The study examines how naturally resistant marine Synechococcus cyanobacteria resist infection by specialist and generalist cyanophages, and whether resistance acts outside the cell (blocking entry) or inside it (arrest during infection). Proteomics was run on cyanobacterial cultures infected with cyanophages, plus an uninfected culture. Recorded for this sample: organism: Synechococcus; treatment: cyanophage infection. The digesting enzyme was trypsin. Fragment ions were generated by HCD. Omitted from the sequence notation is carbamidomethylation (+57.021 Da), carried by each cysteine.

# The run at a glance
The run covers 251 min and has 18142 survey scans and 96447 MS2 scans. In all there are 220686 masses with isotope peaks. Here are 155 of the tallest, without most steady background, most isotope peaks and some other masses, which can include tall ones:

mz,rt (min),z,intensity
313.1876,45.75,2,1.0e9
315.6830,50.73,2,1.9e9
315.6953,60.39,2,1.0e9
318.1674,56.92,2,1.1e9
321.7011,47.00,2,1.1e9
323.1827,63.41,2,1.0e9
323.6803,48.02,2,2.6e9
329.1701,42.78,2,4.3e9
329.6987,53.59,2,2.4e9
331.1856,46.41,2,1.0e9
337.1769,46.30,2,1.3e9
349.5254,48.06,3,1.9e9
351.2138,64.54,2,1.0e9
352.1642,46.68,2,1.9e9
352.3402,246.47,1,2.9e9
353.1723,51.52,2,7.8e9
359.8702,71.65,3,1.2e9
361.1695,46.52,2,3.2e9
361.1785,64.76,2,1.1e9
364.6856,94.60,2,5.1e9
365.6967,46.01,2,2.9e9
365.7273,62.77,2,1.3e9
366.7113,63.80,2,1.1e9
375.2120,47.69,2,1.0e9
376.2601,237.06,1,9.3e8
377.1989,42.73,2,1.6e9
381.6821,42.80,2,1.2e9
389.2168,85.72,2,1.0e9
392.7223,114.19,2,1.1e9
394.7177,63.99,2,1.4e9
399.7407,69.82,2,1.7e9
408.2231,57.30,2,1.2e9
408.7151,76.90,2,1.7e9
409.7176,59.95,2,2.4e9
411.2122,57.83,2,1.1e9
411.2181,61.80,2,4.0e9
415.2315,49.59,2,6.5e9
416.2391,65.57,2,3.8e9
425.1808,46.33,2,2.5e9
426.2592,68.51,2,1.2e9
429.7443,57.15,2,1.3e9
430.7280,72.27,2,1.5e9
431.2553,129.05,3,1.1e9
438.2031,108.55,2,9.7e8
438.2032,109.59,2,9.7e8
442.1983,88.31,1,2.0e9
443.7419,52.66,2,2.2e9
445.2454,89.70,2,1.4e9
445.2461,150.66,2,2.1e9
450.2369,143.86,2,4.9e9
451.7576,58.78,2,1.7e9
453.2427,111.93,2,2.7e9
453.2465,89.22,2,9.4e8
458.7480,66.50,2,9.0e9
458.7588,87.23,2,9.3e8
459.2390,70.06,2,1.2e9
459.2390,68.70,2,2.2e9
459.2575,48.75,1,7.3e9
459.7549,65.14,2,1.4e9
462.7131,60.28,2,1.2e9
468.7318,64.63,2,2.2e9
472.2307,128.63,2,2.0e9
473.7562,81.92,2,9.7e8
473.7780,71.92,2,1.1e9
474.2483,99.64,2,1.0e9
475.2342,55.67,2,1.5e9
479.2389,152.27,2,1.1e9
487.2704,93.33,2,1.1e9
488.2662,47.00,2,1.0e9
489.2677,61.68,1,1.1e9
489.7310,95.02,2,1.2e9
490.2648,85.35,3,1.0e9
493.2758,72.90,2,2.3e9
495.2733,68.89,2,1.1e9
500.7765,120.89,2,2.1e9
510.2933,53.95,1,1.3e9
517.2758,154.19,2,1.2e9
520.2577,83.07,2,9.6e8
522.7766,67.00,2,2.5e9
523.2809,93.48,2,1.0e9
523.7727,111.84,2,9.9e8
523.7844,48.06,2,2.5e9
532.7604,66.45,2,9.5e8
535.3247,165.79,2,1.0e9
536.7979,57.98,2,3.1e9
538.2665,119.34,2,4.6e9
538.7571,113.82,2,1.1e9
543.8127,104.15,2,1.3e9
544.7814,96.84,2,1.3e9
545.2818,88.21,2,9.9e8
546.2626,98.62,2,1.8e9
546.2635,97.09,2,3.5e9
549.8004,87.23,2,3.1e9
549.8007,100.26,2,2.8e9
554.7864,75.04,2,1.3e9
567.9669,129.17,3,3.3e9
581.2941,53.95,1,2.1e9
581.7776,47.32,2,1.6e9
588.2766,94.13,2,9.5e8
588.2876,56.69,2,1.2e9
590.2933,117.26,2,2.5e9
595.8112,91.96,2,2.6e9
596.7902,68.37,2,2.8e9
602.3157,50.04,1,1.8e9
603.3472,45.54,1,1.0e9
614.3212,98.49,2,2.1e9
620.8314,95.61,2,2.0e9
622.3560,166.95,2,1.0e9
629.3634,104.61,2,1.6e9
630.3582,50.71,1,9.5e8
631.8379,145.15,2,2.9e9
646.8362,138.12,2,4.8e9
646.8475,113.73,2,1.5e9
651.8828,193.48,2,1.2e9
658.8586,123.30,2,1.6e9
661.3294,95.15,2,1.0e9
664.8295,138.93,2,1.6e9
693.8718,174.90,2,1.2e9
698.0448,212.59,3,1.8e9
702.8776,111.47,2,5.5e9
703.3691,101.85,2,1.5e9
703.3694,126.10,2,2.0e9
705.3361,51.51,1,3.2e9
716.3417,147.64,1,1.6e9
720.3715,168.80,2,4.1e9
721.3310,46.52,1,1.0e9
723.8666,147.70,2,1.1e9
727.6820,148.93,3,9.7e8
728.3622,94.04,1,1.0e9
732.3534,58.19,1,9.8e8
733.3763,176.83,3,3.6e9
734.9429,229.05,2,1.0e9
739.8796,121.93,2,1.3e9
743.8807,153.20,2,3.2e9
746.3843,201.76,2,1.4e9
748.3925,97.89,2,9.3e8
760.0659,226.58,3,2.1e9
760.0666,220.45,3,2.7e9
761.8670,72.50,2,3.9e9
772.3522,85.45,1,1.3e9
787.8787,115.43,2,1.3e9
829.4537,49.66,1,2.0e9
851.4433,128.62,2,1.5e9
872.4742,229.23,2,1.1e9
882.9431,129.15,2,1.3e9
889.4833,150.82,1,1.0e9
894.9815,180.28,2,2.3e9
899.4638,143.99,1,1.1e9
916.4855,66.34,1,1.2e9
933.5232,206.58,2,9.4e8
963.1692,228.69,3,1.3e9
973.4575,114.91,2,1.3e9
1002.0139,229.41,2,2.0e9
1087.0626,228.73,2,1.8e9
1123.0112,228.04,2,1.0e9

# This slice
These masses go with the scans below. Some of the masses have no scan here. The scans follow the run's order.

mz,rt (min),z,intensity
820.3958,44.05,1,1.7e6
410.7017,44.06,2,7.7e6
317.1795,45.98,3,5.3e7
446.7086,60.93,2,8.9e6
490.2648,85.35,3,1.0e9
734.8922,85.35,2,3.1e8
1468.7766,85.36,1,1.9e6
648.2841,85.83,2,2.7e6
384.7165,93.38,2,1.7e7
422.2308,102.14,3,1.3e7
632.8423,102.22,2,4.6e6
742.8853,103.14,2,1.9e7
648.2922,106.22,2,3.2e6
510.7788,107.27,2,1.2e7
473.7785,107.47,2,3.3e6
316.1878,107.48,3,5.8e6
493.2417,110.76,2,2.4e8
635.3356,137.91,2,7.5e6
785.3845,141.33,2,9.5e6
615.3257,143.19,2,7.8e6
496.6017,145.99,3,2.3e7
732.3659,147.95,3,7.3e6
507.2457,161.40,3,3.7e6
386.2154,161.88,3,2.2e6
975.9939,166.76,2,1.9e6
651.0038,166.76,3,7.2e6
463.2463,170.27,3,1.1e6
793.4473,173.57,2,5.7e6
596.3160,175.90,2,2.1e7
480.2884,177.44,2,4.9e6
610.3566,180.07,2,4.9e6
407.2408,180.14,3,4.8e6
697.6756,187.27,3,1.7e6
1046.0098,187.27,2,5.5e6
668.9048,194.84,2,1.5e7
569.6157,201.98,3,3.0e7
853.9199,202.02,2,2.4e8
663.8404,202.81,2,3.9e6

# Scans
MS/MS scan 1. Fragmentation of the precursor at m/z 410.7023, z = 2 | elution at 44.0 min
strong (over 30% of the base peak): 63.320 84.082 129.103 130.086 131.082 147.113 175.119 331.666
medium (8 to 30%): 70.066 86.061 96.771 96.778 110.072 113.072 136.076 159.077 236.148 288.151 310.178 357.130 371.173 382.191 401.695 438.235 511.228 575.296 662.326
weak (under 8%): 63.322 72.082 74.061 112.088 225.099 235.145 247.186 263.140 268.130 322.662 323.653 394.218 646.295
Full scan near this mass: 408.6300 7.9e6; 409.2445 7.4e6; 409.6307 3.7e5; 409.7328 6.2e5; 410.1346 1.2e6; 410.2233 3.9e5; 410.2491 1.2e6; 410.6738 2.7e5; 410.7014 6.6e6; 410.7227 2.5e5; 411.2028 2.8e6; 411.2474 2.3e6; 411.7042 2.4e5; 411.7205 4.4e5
Peptide matches:
- GTSHGAYK, probability 0.99
Interpreted peaks: y1 147.113, y1-H2O 129.103, immonium K-NH3 84.082, y1-NH3 130.086, y6++ 331.666, a2 131.082, y4 438.235, y5++ 288.151, p-H2O++ 401.695, immonium H 110.072, b2 159.077, y6 662.326, immonium Y 136.076, y7++ 382.191, b6 511.228, y2 310.178, y5 575.296, immonium T 74.061, SH internal 225.099, y6-H2O++ 322.662

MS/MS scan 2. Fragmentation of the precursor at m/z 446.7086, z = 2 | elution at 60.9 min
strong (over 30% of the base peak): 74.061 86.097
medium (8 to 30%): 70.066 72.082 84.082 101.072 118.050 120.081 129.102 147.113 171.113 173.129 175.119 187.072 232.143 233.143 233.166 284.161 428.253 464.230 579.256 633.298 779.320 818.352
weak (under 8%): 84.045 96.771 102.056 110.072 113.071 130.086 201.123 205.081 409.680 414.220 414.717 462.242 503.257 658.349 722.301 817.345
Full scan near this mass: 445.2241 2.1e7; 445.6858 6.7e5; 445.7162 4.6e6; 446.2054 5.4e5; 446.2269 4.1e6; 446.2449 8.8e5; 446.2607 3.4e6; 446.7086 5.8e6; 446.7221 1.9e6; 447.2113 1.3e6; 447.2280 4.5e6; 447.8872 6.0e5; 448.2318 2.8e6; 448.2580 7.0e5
Peptide matches:
- IGAMEDEK, probability 0.90
Interpreted peaks: immonium L/I 86.097, y7 779.320, y1-H2O 129.102, y1 147.113, b2 171.113, immonium K-NH3 84.082, y6 722.301, immonium E 102.056, immonium E-H2O 84.045, y1-NH3 130.086

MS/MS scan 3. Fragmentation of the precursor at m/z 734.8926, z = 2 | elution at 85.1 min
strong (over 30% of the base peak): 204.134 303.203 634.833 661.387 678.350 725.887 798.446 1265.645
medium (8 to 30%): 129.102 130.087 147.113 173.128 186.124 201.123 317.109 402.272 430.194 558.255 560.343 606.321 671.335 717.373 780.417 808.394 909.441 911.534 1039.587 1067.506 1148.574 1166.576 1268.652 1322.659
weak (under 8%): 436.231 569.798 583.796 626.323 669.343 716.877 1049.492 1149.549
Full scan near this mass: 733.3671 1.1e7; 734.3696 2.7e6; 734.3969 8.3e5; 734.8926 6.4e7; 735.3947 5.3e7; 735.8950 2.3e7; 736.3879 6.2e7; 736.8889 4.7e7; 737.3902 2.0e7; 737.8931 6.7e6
Peptide matches:
- LSGGDQLHTGTVVGK, probability 0.99
Interpreted peaks: y2 204.134, y14++ 678.350, y13++ 634.833, y8 798.446, p-H2O++ 725.887, y3 303.203, y7 661.387, b13 1265.645, b12 1166.576, y1 147.113, y1-H2O 129.102, b8 808.394, y9 911.534, y6 560.343, y12++ 606.321, y2-H2O 186.124, y4 402.272, y13 1268.652, b11 1067.506, a2 173.128, b12-H2O 1148.574, b2 201.123, b7 671.335, b9 909.441, b5 430.194, y10 1039.587, b14 1322.659, SGGD internal 317.109, b6 558.255, y1-NH3 130.087, y14-H2O++ 669.343, b12-NH3 1149.549, y13-NH3++ 626.323, b12++ 583.796, b11-H2O 1049.492

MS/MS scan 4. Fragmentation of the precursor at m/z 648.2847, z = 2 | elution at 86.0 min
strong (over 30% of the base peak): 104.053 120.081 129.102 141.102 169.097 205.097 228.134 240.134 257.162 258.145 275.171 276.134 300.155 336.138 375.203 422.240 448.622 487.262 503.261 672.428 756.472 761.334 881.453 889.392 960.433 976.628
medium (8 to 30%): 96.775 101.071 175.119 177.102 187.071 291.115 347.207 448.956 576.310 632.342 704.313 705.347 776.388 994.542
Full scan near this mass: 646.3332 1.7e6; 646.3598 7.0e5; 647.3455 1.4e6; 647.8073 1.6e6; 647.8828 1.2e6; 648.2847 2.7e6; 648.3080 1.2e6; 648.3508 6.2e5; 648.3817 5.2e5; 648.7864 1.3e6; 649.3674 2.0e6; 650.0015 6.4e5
Peptide matches:
- GFMAQGGCPNTR, probability 0.99
Interpreted peaks: y7 761.334, immonium F 120.081, immonium M 104.053, y8 889.392, b3 336.138, y4 487.262, y9 960.433, b2 205.097, immonium Q 101.071, a2 177.102, y6 704.313, y1 175.119

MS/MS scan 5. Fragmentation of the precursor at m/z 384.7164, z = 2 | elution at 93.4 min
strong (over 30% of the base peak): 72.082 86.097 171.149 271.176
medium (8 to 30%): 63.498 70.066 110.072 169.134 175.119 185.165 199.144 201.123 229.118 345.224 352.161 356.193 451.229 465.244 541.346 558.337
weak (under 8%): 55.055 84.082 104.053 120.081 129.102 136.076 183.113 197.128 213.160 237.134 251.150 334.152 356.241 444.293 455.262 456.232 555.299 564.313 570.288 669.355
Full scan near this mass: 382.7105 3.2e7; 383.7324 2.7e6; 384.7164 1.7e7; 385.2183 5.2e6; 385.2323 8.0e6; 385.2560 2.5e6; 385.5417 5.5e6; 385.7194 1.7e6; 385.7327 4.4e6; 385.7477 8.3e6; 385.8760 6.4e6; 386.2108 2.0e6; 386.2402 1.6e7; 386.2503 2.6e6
Peptide matches:
- VVDVHIS, probability 0.75
Interpreted peaks: immonium V 72.082, immonium L/I 86.097, a2 171.149, DVH internal 352.161, y2-H2O 201.123, immonium H 110.072, b2 199.144, y3 356.193, DVHI internal 465.244, VDVH internal 451.229, y5 570.288, HI internal 251.150, VH internal 237.134, y6 669.355, y4 455.262

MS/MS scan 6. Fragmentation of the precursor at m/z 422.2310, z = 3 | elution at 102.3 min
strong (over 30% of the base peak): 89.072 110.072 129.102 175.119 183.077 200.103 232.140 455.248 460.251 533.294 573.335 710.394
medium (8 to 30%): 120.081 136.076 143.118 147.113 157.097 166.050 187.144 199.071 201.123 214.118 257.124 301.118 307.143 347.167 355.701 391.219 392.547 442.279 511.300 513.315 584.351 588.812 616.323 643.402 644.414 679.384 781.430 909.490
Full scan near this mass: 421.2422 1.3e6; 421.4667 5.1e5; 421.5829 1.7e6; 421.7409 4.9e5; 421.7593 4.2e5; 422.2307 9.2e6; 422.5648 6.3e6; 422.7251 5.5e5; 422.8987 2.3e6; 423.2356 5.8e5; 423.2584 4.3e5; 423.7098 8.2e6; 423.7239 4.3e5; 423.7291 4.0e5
Peptide matches:
- AQGVGAAHIIDGR, probability 0.99
Interpreted peaks: y2 232.140, y9++ 455.248, y11++ 533.294, y5 573.335, GV-CO internal 129.102, b2 200.103, b2-NH3 183.077, y4 460.251, y6 710.394, immonium H 110.072, y1 175.119, y6++ 355.701, y12-NH3++ 588.812, y9 909.490, y7 781.430, y7++ 391.219, b3 257.124, GVG internal 214.118, GV internal 157.097, y3 347.167

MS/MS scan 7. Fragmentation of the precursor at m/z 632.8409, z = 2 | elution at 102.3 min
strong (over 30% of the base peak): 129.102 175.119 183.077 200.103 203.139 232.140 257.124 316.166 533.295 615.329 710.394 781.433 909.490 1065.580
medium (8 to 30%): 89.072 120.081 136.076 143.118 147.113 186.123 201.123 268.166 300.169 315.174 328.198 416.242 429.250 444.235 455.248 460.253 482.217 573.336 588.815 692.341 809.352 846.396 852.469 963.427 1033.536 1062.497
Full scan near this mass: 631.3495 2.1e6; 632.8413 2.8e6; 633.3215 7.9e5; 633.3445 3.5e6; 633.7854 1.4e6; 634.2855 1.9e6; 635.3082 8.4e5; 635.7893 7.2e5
The same neutral mass as scan 6, in a different charge state and at about the same time. Recurring here: that scan's y2, y4, y5, y6, y7, y9, y9++ and y11++.
Peptide matches:
- AQGVGAAHIIDGR, probability 0.99
Interpreted peaks: y9 909.490, y2 232.140, y11 1065.580, b2 200.103, b3 257.124, y11++ 533.295, y1 175.119, y6 710.394, y7 781.433, b2-NH3 183.077, y9++ 455.248, y4 460.253, y5 573.336, y12-NH3++ 588.815, y8 852.469, b11 1033.536, b8 692.341

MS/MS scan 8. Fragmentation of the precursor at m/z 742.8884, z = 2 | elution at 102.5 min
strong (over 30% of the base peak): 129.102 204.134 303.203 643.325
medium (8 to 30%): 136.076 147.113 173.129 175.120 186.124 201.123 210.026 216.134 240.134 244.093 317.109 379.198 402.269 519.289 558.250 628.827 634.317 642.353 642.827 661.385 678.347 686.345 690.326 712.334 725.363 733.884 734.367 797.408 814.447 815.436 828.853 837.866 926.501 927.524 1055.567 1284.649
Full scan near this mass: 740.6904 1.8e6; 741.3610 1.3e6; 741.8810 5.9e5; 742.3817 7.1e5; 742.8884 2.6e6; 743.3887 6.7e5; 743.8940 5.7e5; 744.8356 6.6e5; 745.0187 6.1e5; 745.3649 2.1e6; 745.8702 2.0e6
Compared with scan 3, the neutral mass is about 15.99 Da heavier. Shared peaks include that scan's b2, b6, y1, y2, y3, y4 and y7. Shifted by that mass, divided by the ion's charge: that scan's y8 to 814.447, y9 to 927.524, y13 to 1284.649, y13++ to 642.827, y14++ to 686.345.
Peptide matches:
- LSGGDQLH[Oxidation]TGTVVGK, probability 0.90
Interpreted peaks: y2 204.134, y1-H2O 129.102, y3 303.203, y13++ isotope 643.325, y13++ 642.827, y8 814.447, y9 927.524, y14++ 686.345, y1 147.113, b2 201.123, a2 173.129, y13 1284.649, y7 661.385, p-H2O++ 733.884, p-NH3++ 734.367, y4 402.269, y10-H2O++ 519.289, y2-H2O 186.124, y8-NH3 797.408, SGGD internal 317.109, y13-NH3++ 634.317, b3-H2O 240.134, b6 558.250, DQ internal 244.093

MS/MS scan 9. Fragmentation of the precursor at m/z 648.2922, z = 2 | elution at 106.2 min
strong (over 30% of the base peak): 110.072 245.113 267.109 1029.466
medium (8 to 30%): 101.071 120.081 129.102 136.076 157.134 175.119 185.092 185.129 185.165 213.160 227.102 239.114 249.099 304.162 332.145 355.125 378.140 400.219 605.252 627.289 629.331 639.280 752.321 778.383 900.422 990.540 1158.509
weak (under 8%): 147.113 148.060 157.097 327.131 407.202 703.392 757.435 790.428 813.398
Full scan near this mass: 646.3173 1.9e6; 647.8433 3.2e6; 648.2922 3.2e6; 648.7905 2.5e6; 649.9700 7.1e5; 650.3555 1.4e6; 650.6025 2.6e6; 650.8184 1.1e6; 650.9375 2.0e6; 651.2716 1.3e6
Peptide matches:
- HEESSVSSMFR, probability 0.99
Interpreted peaks: immonium H 110.072, b2 267.109, y9 1029.466, y10 1158.509, y1 175.119, p-H2O++ 639.280, a2 239.114, y8 900.422, immonium F 120.081, b2-H2O 249.099, y5 627.289, b3-H2O 378.140, y7 813.398, y7++ 407.202

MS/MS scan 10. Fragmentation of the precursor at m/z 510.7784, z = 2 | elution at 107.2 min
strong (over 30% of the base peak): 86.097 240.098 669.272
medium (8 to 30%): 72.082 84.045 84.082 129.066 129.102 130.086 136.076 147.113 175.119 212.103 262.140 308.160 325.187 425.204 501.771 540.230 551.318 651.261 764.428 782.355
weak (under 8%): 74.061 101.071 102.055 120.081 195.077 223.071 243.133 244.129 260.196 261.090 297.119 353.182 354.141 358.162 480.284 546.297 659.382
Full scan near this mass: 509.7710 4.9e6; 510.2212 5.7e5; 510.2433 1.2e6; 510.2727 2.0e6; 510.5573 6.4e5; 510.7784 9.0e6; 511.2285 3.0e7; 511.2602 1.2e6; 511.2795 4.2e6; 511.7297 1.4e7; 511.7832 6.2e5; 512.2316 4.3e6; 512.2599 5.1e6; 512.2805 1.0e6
Peptide matches:
- QQGGVAGYLK, probability 0.99
Interpreted peaks: immonium L/I 86.097, b2-NH3 240.098, AG internal 129.066, immonium Q-NH3 84.045, y1 147.113, p-H2O++ 501.771, immonium V 72.082, y1-H2O 129.102, y8 764.428, immonium Y 136.076, y5 551.318, y1-NH3 130.086, immonium K-NH3 84.082, y4 480.284, a1 101.071, y2 260.196, b3-NH3 297.119, b4-NH3 354.141

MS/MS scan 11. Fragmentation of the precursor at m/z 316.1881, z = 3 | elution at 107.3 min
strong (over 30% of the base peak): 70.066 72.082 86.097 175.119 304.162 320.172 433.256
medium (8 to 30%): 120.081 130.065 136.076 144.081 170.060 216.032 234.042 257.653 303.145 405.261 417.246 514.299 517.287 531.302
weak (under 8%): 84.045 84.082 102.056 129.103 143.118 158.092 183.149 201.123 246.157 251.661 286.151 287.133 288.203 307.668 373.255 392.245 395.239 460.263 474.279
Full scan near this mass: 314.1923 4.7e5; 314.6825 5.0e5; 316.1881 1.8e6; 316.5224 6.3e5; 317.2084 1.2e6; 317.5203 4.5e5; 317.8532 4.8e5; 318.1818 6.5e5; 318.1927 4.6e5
Peptide matches:
- YRLPIER, probability 0.99
Interpreted peaks: immonium P 70.066, immonium L/I 86.097, b3 433.256, y2 304.162, y1 175.119, b2 320.172, y3 417.246, b2-NH3 303.145, immonium Y 136.076, a3 405.261, y4 514.299, y4++ 257.653, y2-H2O 286.151, y6++ 392.245, y1-NH3 158.092, immonium E-H2O 84.045, immonium E 102.056, y2-NH3 287.133

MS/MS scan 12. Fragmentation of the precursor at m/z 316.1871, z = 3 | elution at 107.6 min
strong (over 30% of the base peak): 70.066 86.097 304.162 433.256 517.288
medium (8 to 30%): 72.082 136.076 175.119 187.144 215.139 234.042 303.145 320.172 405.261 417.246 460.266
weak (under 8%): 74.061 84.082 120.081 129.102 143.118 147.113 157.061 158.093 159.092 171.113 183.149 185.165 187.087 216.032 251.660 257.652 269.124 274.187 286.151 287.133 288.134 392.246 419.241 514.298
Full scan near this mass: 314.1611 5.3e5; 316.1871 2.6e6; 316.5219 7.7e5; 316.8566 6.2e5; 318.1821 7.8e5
The same precursor as scan 11 and at about the same time. The peaks in common include scan 11's b2, b3, y1, y2, y3, y4, y4++ and y6++.
Peptide matches:
- YRLPIER, probability 0.99
Interpreted peaks: immonium L/I 86.097, immonium P 70.066, b3 433.256, y2 304.162, y1 175.119, b2 320.172, y3 417.246, b2-NH3 303.145, immonium Y 136.076, a3 405.261, y6++ 392.246, y4 514.298, y2-H2O 286.151, y4++ 257.652, y1-NH3 158.093, y2-NH3 287.133

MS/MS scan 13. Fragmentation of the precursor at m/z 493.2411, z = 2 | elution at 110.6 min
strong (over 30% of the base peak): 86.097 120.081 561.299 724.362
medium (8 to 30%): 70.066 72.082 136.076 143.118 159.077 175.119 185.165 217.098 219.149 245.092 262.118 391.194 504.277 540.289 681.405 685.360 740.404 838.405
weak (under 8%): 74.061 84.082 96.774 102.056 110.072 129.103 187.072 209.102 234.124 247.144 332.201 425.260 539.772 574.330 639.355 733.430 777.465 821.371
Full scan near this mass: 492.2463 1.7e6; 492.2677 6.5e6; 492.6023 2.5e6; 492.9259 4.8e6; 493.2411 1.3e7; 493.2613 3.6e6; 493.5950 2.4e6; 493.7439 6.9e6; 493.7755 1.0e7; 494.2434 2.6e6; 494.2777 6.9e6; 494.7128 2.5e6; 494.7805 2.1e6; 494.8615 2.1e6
Peptide matches:
- FNYGISER, probability 0.70
- FNYGLSER, probability 0.30
Mass alone cannot separate the I and L versions.
Interpreted peaks, assuming the first: immonium F 120.081, immonium L/I 86.097, y6 724.362, y5 561.299, b2 262.118, y1 175.119, y3 391.194, immonium Y 136.076, b2-NH3 245.092, y4 504.277, y7 838.405, a2 234.124, y7-NH3 821.371, immonium E 102.056

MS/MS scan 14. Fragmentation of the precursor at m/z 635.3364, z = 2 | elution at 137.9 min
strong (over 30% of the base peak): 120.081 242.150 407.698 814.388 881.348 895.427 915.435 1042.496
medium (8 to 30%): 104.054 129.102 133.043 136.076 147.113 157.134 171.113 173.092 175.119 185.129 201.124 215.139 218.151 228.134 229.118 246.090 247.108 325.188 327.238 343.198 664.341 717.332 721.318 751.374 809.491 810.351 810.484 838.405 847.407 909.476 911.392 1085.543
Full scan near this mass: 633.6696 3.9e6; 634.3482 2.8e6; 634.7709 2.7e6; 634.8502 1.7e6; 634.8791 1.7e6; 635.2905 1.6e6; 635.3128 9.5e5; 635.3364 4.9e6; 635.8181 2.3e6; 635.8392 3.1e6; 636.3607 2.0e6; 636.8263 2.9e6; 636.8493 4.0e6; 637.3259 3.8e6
Peptide matches:
- ALGLTPPQMADR, probability 0.99
Interpreted peaks: y7 814.388, y7++ 407.698, y8 915.435, b3 242.150, y1 175.119, a2 157.134, immonium M 104.054, y10 1085.543, b2 185.129, y6 717.332

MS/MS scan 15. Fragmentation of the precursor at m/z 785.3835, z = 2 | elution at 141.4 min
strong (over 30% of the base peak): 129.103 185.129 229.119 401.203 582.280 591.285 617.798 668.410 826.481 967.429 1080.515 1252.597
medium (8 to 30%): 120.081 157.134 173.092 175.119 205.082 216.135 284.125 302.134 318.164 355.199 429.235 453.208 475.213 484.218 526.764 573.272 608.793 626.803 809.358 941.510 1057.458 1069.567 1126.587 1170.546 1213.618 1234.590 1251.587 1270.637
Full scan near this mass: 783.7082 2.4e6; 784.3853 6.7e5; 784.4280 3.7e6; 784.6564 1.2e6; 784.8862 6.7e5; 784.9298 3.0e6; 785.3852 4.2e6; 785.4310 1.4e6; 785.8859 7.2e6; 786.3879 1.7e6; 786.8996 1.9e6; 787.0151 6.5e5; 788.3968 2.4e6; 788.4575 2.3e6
Peptide matches:
- SVHEPMQTGITAIDA, probability 0.99
Interpreted peaks: b11-H2O++ 582.280, b12 1252.597, b9 967.429, b10 1080.515, TAID internal 401.203, b12-H2O++ 617.798, b11++ 591.285, b4 453.208, y2 205.082, b12++ 626.803, b7 809.358, b9-H2O++ 475.213, b12-H2O 1234.590, b9++ 484.218, y3 318.164

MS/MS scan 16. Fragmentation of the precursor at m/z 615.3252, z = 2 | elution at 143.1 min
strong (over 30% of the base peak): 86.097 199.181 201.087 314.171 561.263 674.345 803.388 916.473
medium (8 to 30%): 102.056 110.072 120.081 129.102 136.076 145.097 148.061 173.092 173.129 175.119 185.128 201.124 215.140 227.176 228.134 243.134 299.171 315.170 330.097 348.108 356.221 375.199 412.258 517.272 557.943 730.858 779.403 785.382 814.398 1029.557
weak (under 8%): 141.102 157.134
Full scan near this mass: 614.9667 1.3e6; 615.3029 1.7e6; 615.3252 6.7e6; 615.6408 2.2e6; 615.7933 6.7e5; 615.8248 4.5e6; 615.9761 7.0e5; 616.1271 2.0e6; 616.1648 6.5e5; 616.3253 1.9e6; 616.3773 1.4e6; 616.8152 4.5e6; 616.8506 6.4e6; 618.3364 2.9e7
Peptide matches:
- AELIELGEAER, probability 0.99
Interpreted peaks: y7 803.388, immonium L/I 86.097, b2 201.087, b3 314.171, y5 561.263, y6 674.345, y8 916.473, LI-CO internal 199.181, y1 175.119, a2 173.092, y9 1029.557, LI internal 227.176, EL internal 243.134, immonium E 102.056, y3 375.199, y7-H2O 785.382, ELI internal 356.221, EL-CO internal 215.140

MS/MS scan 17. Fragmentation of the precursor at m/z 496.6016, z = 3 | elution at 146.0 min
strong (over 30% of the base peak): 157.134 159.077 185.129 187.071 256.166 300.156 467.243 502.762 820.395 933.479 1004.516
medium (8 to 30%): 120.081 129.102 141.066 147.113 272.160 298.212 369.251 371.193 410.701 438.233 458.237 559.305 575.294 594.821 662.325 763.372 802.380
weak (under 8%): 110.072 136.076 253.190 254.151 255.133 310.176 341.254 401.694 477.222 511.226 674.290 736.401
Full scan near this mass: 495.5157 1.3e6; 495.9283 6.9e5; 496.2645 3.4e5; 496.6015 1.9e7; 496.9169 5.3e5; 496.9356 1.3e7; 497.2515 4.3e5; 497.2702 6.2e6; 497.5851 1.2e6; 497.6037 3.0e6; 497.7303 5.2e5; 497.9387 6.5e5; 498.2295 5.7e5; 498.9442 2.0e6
Relative to scan 1, this peptide measures about 667.39 Da heavier. The peaks in common include that scan's y1, y2, y4, y5 and y6.
Peptide matches:
- DALAIAIGTSHGAYK, probability 0.99
Interpreted peaks: y8 820.395, AL-CO internal 157.134, AL internal 185.129, a2 159.077, b2 187.071, b3 300.156, y10 1004.516, y9++ 467.243, y9 933.479, y10++ 502.762, ALA internal 256.166, y8++ 410.701, b4 371.193, y6 662.325, LAI internal 298.212, y11++ 559.305, y7 763.372, y5 575.294, y4 438.233, ALAI internal 369.251, y1-H2O 129.102, y1 147.113, y12++ 594.821, y8-H2O 802.380, a3 272.160, y9-H2O++ 458.237, immonium Y 136.076, y2 310.176, y8-H2O++ 401.694, immonium H 110.072

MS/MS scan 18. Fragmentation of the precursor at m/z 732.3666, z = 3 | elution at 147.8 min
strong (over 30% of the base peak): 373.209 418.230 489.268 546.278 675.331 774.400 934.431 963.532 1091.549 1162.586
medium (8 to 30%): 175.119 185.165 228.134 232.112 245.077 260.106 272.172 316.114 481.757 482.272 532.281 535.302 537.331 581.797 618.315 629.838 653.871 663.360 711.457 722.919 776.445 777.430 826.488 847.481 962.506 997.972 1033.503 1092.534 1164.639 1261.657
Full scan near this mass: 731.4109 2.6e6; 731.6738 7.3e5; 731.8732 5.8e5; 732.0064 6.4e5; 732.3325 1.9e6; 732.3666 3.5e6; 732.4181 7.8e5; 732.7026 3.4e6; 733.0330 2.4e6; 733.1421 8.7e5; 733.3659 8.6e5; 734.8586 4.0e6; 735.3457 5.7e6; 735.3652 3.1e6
Peptide matches:
- NALHVQLADEAVCVGEAPSSK, probability 0.99
Interpreted peaks: y7 675.331, y9 934.431, y4 418.230, b11 1162.586, y8 774.400, b10 1091.549, y5 489.268, b10++ 546.278, b12 1261.657, b8 847.481, b9 962.506, VQ internal 228.134, b7 776.445, y10 1033.503, b11++ 581.797, b9++ 481.757, b6 663.360, VC-CO internal 232.112, VC internal 260.106, DE internal 245.077, ADE internal 316.114, y6 618.315, b5 535.302

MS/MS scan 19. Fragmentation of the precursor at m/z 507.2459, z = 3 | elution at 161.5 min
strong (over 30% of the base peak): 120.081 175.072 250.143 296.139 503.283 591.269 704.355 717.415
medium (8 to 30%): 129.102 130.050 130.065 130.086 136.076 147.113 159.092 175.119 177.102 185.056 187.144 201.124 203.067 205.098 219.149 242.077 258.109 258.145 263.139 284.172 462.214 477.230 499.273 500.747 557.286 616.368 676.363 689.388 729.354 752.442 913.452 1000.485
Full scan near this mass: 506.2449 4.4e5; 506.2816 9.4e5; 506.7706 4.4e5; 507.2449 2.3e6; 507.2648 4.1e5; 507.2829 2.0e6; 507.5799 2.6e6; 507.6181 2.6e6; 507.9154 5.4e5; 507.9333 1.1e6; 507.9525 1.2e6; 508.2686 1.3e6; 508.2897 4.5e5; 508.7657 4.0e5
Peptide matches:
- DSGFLSSNWEIHK, probability 0.99
Interpreted peaks: immonium F 120.081, a2 175.072, y1 147.113, y8 1000.485, y1-H2O 129.102, y2 284.172, b2-H2O 185.056, y8++ 500.747, y1-NH3 130.086, immonium W 159.092, b3-H2O 242.077, y7 913.452, b2 203.067, y9++ 557.286

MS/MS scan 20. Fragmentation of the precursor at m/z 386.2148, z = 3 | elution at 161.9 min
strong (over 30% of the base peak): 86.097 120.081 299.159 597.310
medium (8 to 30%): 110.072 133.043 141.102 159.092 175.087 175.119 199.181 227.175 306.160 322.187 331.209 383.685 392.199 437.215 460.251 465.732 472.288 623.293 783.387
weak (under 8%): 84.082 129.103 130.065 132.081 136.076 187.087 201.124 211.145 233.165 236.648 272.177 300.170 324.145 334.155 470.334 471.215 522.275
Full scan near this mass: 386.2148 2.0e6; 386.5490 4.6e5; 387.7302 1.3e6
Peptide matches:
- LLFWHEVGR, probability 0.99
Interpreted peaks: immonium L/I 86.097, immonium F 120.081, y5++ 299.159, y5 597.310, a2 199.181, y4 460.251, immonium W 159.092, y6++ 392.199, y1 175.119, FW-CO internal 306.160, y7++ 465.732, immonium H 110.072, y6-NH3++ 383.685, y6 783.387, b2 227.175, y3 331.209, y8++ 522.275, FW internal 334.155, WH internal 324.145, FWH internal 471.215

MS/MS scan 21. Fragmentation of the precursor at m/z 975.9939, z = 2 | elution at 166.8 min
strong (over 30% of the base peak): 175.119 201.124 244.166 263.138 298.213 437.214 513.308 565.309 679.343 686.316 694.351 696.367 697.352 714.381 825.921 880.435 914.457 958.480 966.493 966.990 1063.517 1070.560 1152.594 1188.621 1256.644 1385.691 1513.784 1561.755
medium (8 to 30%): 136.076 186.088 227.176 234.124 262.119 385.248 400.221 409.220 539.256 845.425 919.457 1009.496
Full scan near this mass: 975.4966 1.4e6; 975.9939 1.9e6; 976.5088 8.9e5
Peptide matches:
- IGEHKEWGTLIFNYSR picked at isotope +1, probability 0.90
Interpreted peaks: p-NH3++ 966.990, y11 1385.691, y10 1256.644, y1 175.119, y13++ 825.921, y9 1070.560, b5 565.309, b6 694.351, p-H2O++ 966.493, b4 437.214, y12 1513.784, y5 686.316, b7 880.435, FN-CO internal 234.124, y4 539.256, immonium Y 136.076, LI internal 227.176, FN internal 262.119, a4 409.220, GTLI internal 385.248

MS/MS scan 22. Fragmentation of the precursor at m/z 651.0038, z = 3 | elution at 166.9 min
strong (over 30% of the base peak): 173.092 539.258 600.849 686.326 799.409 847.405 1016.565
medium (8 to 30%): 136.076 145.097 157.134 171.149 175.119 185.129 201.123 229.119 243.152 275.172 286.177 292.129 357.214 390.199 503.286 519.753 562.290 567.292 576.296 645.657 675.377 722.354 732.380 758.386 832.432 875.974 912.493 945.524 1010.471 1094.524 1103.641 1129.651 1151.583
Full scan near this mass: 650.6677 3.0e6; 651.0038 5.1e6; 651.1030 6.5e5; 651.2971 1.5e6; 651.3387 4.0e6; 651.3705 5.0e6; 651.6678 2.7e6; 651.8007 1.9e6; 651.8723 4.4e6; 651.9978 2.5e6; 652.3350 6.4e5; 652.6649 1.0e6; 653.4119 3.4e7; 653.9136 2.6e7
Peptide matches:
- IGEHKEWGTLIFNYSR picked at isotope +1, probability 0.90
Interpreted peaks: y5 686.326, y6 799.409, y4 539.258, b10++ 576.296, b10-H2O++ 567.292, y1 175.119, immonium Y 136.076, b9++ 519.753, y7 912.493, b10 1151.583

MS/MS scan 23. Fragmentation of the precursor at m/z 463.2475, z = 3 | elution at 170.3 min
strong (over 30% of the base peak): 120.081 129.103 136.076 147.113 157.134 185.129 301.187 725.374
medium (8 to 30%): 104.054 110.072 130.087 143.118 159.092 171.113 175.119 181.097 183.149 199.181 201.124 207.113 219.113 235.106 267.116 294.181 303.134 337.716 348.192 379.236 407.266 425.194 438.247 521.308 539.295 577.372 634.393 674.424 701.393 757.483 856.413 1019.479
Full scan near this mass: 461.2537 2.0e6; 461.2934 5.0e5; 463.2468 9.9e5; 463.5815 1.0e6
Peptide matches:
- ALLAYMWTHPGK, probability 0.99
Interpreted peaks: a2 157.134, immonium Y 136.076, b2 185.129, y1-H2O 129.103, y1 147.113, y3 301.187, y6 725.374, AY-CO internal 207.113, y1-NH3 130.087, y7 856.413, immonium H 110.072, AY internal 235.106, y8 1019.479, immonium M 104.054, y5 539.295, immonium W 159.092, LAY internal 348.192, WTH internal 425.194, y4 438.247

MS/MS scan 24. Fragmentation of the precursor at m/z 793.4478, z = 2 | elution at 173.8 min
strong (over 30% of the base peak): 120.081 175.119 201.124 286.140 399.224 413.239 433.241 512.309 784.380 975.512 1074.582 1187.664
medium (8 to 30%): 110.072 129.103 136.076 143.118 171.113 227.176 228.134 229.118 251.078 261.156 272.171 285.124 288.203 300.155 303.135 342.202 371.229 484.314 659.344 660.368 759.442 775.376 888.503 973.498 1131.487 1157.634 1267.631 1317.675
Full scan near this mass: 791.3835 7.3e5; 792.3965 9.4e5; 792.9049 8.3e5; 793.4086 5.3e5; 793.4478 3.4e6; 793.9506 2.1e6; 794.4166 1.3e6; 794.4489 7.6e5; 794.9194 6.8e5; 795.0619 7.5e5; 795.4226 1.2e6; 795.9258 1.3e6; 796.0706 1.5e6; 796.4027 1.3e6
Peptide matches:
- VADLLVSEVNITANK, probability 0.99
Interpreted peaks: y9 975.512, y10 1074.582, b3 286.140, b5 512.309, b4 399.224, y4 433.241, y11 1187.664, DL-CO internal 201.124, ADLL internal 413.239, DL internal 229.118, a4 371.229, b2 171.113, y1-H2O 129.103, ADL internal 300.155, a2 143.118, y6 660.368, DLL internal 342.202, a5 484.314, y7 759.442, LL internal 227.176, NI internal 228.134, y2 261.156

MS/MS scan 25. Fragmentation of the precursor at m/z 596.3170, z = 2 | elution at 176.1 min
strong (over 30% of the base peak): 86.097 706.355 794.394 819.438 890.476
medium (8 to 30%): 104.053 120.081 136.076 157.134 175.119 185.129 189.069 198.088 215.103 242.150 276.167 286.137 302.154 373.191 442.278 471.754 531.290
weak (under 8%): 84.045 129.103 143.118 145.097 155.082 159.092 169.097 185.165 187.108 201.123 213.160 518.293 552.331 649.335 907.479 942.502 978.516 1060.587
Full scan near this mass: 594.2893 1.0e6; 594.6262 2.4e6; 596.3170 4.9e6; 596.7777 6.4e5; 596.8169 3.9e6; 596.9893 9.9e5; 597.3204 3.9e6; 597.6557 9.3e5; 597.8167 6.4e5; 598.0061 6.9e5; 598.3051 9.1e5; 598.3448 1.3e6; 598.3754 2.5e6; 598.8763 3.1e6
Peptide matches:
- MGIALGMIETR, probability 0.99
Interpreted peaks: immonium L/I 86.097, y6 706.355, y8 890.476, y7 819.438, b3 302.154, y1 175.119, b2 189.069, b4 373.191, immonium M 104.053, IA-CO internal 157.134, y2 276.167, IA internal 185.129, GIA internal 242.150, y10 1060.587, y4 518.293, y5 649.335, immonium E-H2O 84.045

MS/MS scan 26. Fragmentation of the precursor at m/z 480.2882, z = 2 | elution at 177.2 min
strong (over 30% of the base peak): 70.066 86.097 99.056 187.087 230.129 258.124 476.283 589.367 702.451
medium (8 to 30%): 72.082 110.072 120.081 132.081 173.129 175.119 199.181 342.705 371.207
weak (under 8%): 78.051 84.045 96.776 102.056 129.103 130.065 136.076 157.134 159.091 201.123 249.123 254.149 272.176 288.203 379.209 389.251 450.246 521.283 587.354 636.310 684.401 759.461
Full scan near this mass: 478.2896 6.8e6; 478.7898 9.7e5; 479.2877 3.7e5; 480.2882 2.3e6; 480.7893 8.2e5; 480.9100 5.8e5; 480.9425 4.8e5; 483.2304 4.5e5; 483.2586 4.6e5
Peptide matches:
- AWLISTLR, probability 0.99
Interpreted peaks: y6 702.451, b2 258.124, immonium L/I 86.097, y5 589.367, a2 230.129, y4 476.283, y1 175.119, b3 371.207, IS-CO internal 173.129, IS internal 201.123, immonium W 159.091, y3 389.251, y2 288.203

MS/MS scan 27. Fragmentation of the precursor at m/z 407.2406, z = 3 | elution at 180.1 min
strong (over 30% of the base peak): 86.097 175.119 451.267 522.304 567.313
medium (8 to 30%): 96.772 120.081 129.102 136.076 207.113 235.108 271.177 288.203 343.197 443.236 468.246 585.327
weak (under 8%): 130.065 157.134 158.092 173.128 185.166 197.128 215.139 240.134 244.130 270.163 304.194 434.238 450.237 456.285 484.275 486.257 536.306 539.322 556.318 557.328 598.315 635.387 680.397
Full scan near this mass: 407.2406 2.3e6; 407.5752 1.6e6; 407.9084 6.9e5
Peptide matches:
- EIKDVLAYLR, probability 0.99
Interpreted peaks: immonium L/I 86.097, y4 522.304, y3 451.267, y1 175.119, b5-H2O 567.313, y2 288.203, immonium Y 136.076, b4-H2O 468.246, b5 585.327, y2-NH3 271.177, KDV internal 343.197, AY-CO internal 207.113, AY internal 235.108, y5 635.387, b4 486.257, a2 215.139, b6-H2O 680.397, IKDV internal 456.285, a5 557.328, y1-NH3 158.092, y3-NH3 434.238, KD internal 244.130

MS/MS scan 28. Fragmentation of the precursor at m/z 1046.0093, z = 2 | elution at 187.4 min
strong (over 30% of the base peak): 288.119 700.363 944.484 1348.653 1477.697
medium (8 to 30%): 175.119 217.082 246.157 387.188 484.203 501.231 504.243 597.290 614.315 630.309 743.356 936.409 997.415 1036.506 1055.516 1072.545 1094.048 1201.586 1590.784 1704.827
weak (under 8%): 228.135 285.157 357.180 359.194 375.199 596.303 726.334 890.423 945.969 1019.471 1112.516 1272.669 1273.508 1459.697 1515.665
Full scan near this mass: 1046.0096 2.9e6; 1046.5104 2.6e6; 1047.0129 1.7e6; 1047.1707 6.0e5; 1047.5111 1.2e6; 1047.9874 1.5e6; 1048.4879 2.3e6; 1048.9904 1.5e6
Peptide matches:
- SEAVNIEFEQPFPVEEAR, probability 0.99
Interpreted peaks: y8 944.484, y12 1477.697, y6 700.363, y11 1348.653, b3 288.119, y10 1201.586, y9 1072.545, y14 1704.827, b6 614.315, y13 1590.784, b2 217.082, y9-NH3 1055.516, y4 504.243, y1 175.119, b5-NH3 484.203, b5 501.231, b4 387.188, b6-NH3 597.290, y2 246.157, b7 743.356, y12-H2O 1459.697, y3 375.199, a4 359.194, NI internal 228.135, AVN internal 285.157, b7-NH3 726.334, b9 1019.471, b6-H2O 596.303, b8 890.423

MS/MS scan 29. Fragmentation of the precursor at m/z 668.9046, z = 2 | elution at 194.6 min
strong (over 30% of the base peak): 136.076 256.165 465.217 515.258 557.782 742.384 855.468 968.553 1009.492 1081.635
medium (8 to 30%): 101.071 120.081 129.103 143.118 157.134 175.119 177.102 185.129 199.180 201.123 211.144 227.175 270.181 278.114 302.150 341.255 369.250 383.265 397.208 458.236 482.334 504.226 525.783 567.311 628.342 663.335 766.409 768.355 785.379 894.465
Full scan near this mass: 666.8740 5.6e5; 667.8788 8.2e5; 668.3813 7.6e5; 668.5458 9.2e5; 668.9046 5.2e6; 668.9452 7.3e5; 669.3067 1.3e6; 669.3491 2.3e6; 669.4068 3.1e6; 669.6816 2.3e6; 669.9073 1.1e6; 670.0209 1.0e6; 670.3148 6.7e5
Peptide matches:
- VGVLLLNLGGPER, probability 0.85
- VGIVLLNLGGPER, probability 0.10
More than one sequence is compatible with the scan.
Interpreted peaks, assuming the first: y8 855.468, y7 742.384, y9 968.553, b3 256.165, y5 515.258, y10 1081.635, y1 175.119, GVLL internal 383.265, y6 628.342, b4 369.250, GVL internal 270.181, a4 341.255, y4 458.236, b5 482.334, LL internal 227.175, a2 129.103, LL-CO internal 199.180

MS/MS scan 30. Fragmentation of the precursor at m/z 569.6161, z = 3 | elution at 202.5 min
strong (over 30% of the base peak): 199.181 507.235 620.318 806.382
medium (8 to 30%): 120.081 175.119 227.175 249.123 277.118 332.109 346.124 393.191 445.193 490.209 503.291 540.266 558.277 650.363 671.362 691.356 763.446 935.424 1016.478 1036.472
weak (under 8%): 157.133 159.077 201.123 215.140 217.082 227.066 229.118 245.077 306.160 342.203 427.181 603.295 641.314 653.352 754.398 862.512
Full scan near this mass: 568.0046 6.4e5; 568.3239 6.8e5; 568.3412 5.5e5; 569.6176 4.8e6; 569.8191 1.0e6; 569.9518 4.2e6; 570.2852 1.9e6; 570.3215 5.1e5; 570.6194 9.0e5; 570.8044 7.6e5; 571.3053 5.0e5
Peptide matches:
- LLTDDITEDALNSMR, probability 0.99
Interpreted peaks: y4 507.235, y5 620.318, a2 199.181, y7 806.382, y6 691.356, TDD internal 332.109, y3 393.191, b5 558.277, b2 227.175, y1 175.119, y8 935.424, y9 1036.472, LTDD internal 445.193, y4-NH3 490.209, TED internal 346.124, b5-H2O 540.266, b9 1016.478, b6 671.362, b7-H2O 754.398, DI-CO internal 201.123, y5-NH3 603.295, y2 306.160, b6-H2O 653.352, ED internal 245.077, DI internal 229.118, LT internal 215.140, ED-H2O internal 227.066, TD internal 217.082

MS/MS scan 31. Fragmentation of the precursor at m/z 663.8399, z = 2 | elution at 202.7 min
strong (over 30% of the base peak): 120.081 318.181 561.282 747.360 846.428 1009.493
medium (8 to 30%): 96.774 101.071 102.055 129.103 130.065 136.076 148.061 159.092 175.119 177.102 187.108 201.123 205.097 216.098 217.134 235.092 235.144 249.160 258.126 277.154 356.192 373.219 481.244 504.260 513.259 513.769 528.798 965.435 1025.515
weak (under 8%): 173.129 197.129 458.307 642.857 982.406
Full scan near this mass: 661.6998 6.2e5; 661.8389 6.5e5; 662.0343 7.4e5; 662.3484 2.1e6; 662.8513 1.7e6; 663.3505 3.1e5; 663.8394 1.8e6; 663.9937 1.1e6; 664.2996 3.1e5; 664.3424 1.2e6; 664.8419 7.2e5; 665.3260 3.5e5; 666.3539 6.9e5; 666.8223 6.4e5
Peptide matches:
- GFIYVWGMPTR, probability 0.99
Interpreted peaks: y6 747.360, y5 561.282, y8 1009.493, immonium F 120.081, y7 846.428, b3 318.181, immonium Y 136.076, b2 205.097, y1 175.119, y3 373.219, a2 177.102, immonium W 159.092, y4 504.260, IY internal 277.154, b4 481.244, y3-NH3 356.192, IY-CO internal 249.160

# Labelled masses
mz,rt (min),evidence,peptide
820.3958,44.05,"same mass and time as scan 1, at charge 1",GTSHGAYK
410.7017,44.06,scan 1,GTSHGAYK
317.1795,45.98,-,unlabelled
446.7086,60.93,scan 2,IGAMEDEK
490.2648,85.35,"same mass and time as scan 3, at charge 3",LSGGDQLHTGTVVGK
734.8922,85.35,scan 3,LSGGDQLHTGTVVGK
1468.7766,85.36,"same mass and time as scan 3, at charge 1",LSGGDQLHTGTVVGK
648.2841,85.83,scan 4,GFMAQGGCPNTR
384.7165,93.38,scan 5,VVDVHIS (uncertain)
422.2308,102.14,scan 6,AQGVGAAHIIDGR
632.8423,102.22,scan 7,AQGVGAAHIIDGR
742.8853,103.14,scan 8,LSGGDQLH[Oxidation]TGTVVGK
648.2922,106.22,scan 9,HEESSVSSMFR
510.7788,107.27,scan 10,QQGGVAGYLK
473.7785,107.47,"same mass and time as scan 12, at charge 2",YRLPIER
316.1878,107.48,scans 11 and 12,YRLPIER
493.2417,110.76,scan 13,FNYGISER (I or L uncertain)
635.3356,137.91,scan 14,ALGLTPPQMADR
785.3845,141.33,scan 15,SVHEPMQTGITAIDA
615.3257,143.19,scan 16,AELIELGEAER
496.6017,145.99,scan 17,DALAIAIGTSHGAYK
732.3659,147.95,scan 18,NALHVQLADEAVCVGEAPSSK
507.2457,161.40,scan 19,DSGFLSSNWEIHK
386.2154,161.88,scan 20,LLFWHEVGR
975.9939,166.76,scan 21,IGEHKEWGTLIFNYSR picked at isotope +1
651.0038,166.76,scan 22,IGEHKEWGTLIFNYSR picked at isotope +1
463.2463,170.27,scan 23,ALLAYMWTHPGK
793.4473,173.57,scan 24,VADLLVSEVNITANK
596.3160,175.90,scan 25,MGIALGMIETR
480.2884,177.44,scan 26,AWLISTLR
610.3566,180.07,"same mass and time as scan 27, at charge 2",EIKDVLAYLR
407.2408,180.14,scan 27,EIKDVLAYLR
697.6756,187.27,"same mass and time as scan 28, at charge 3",SEAVNIEFEQPFPVEEAR
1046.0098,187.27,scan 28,SEAVNIEFEQPFPVEEAR
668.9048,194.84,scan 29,VGVLLLNLGGPER
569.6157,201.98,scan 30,LLTDDITEDALNSMR
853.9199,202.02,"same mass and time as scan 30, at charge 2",LLTDDITEDALNSMR
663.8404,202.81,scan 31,GFIYVWGMPTR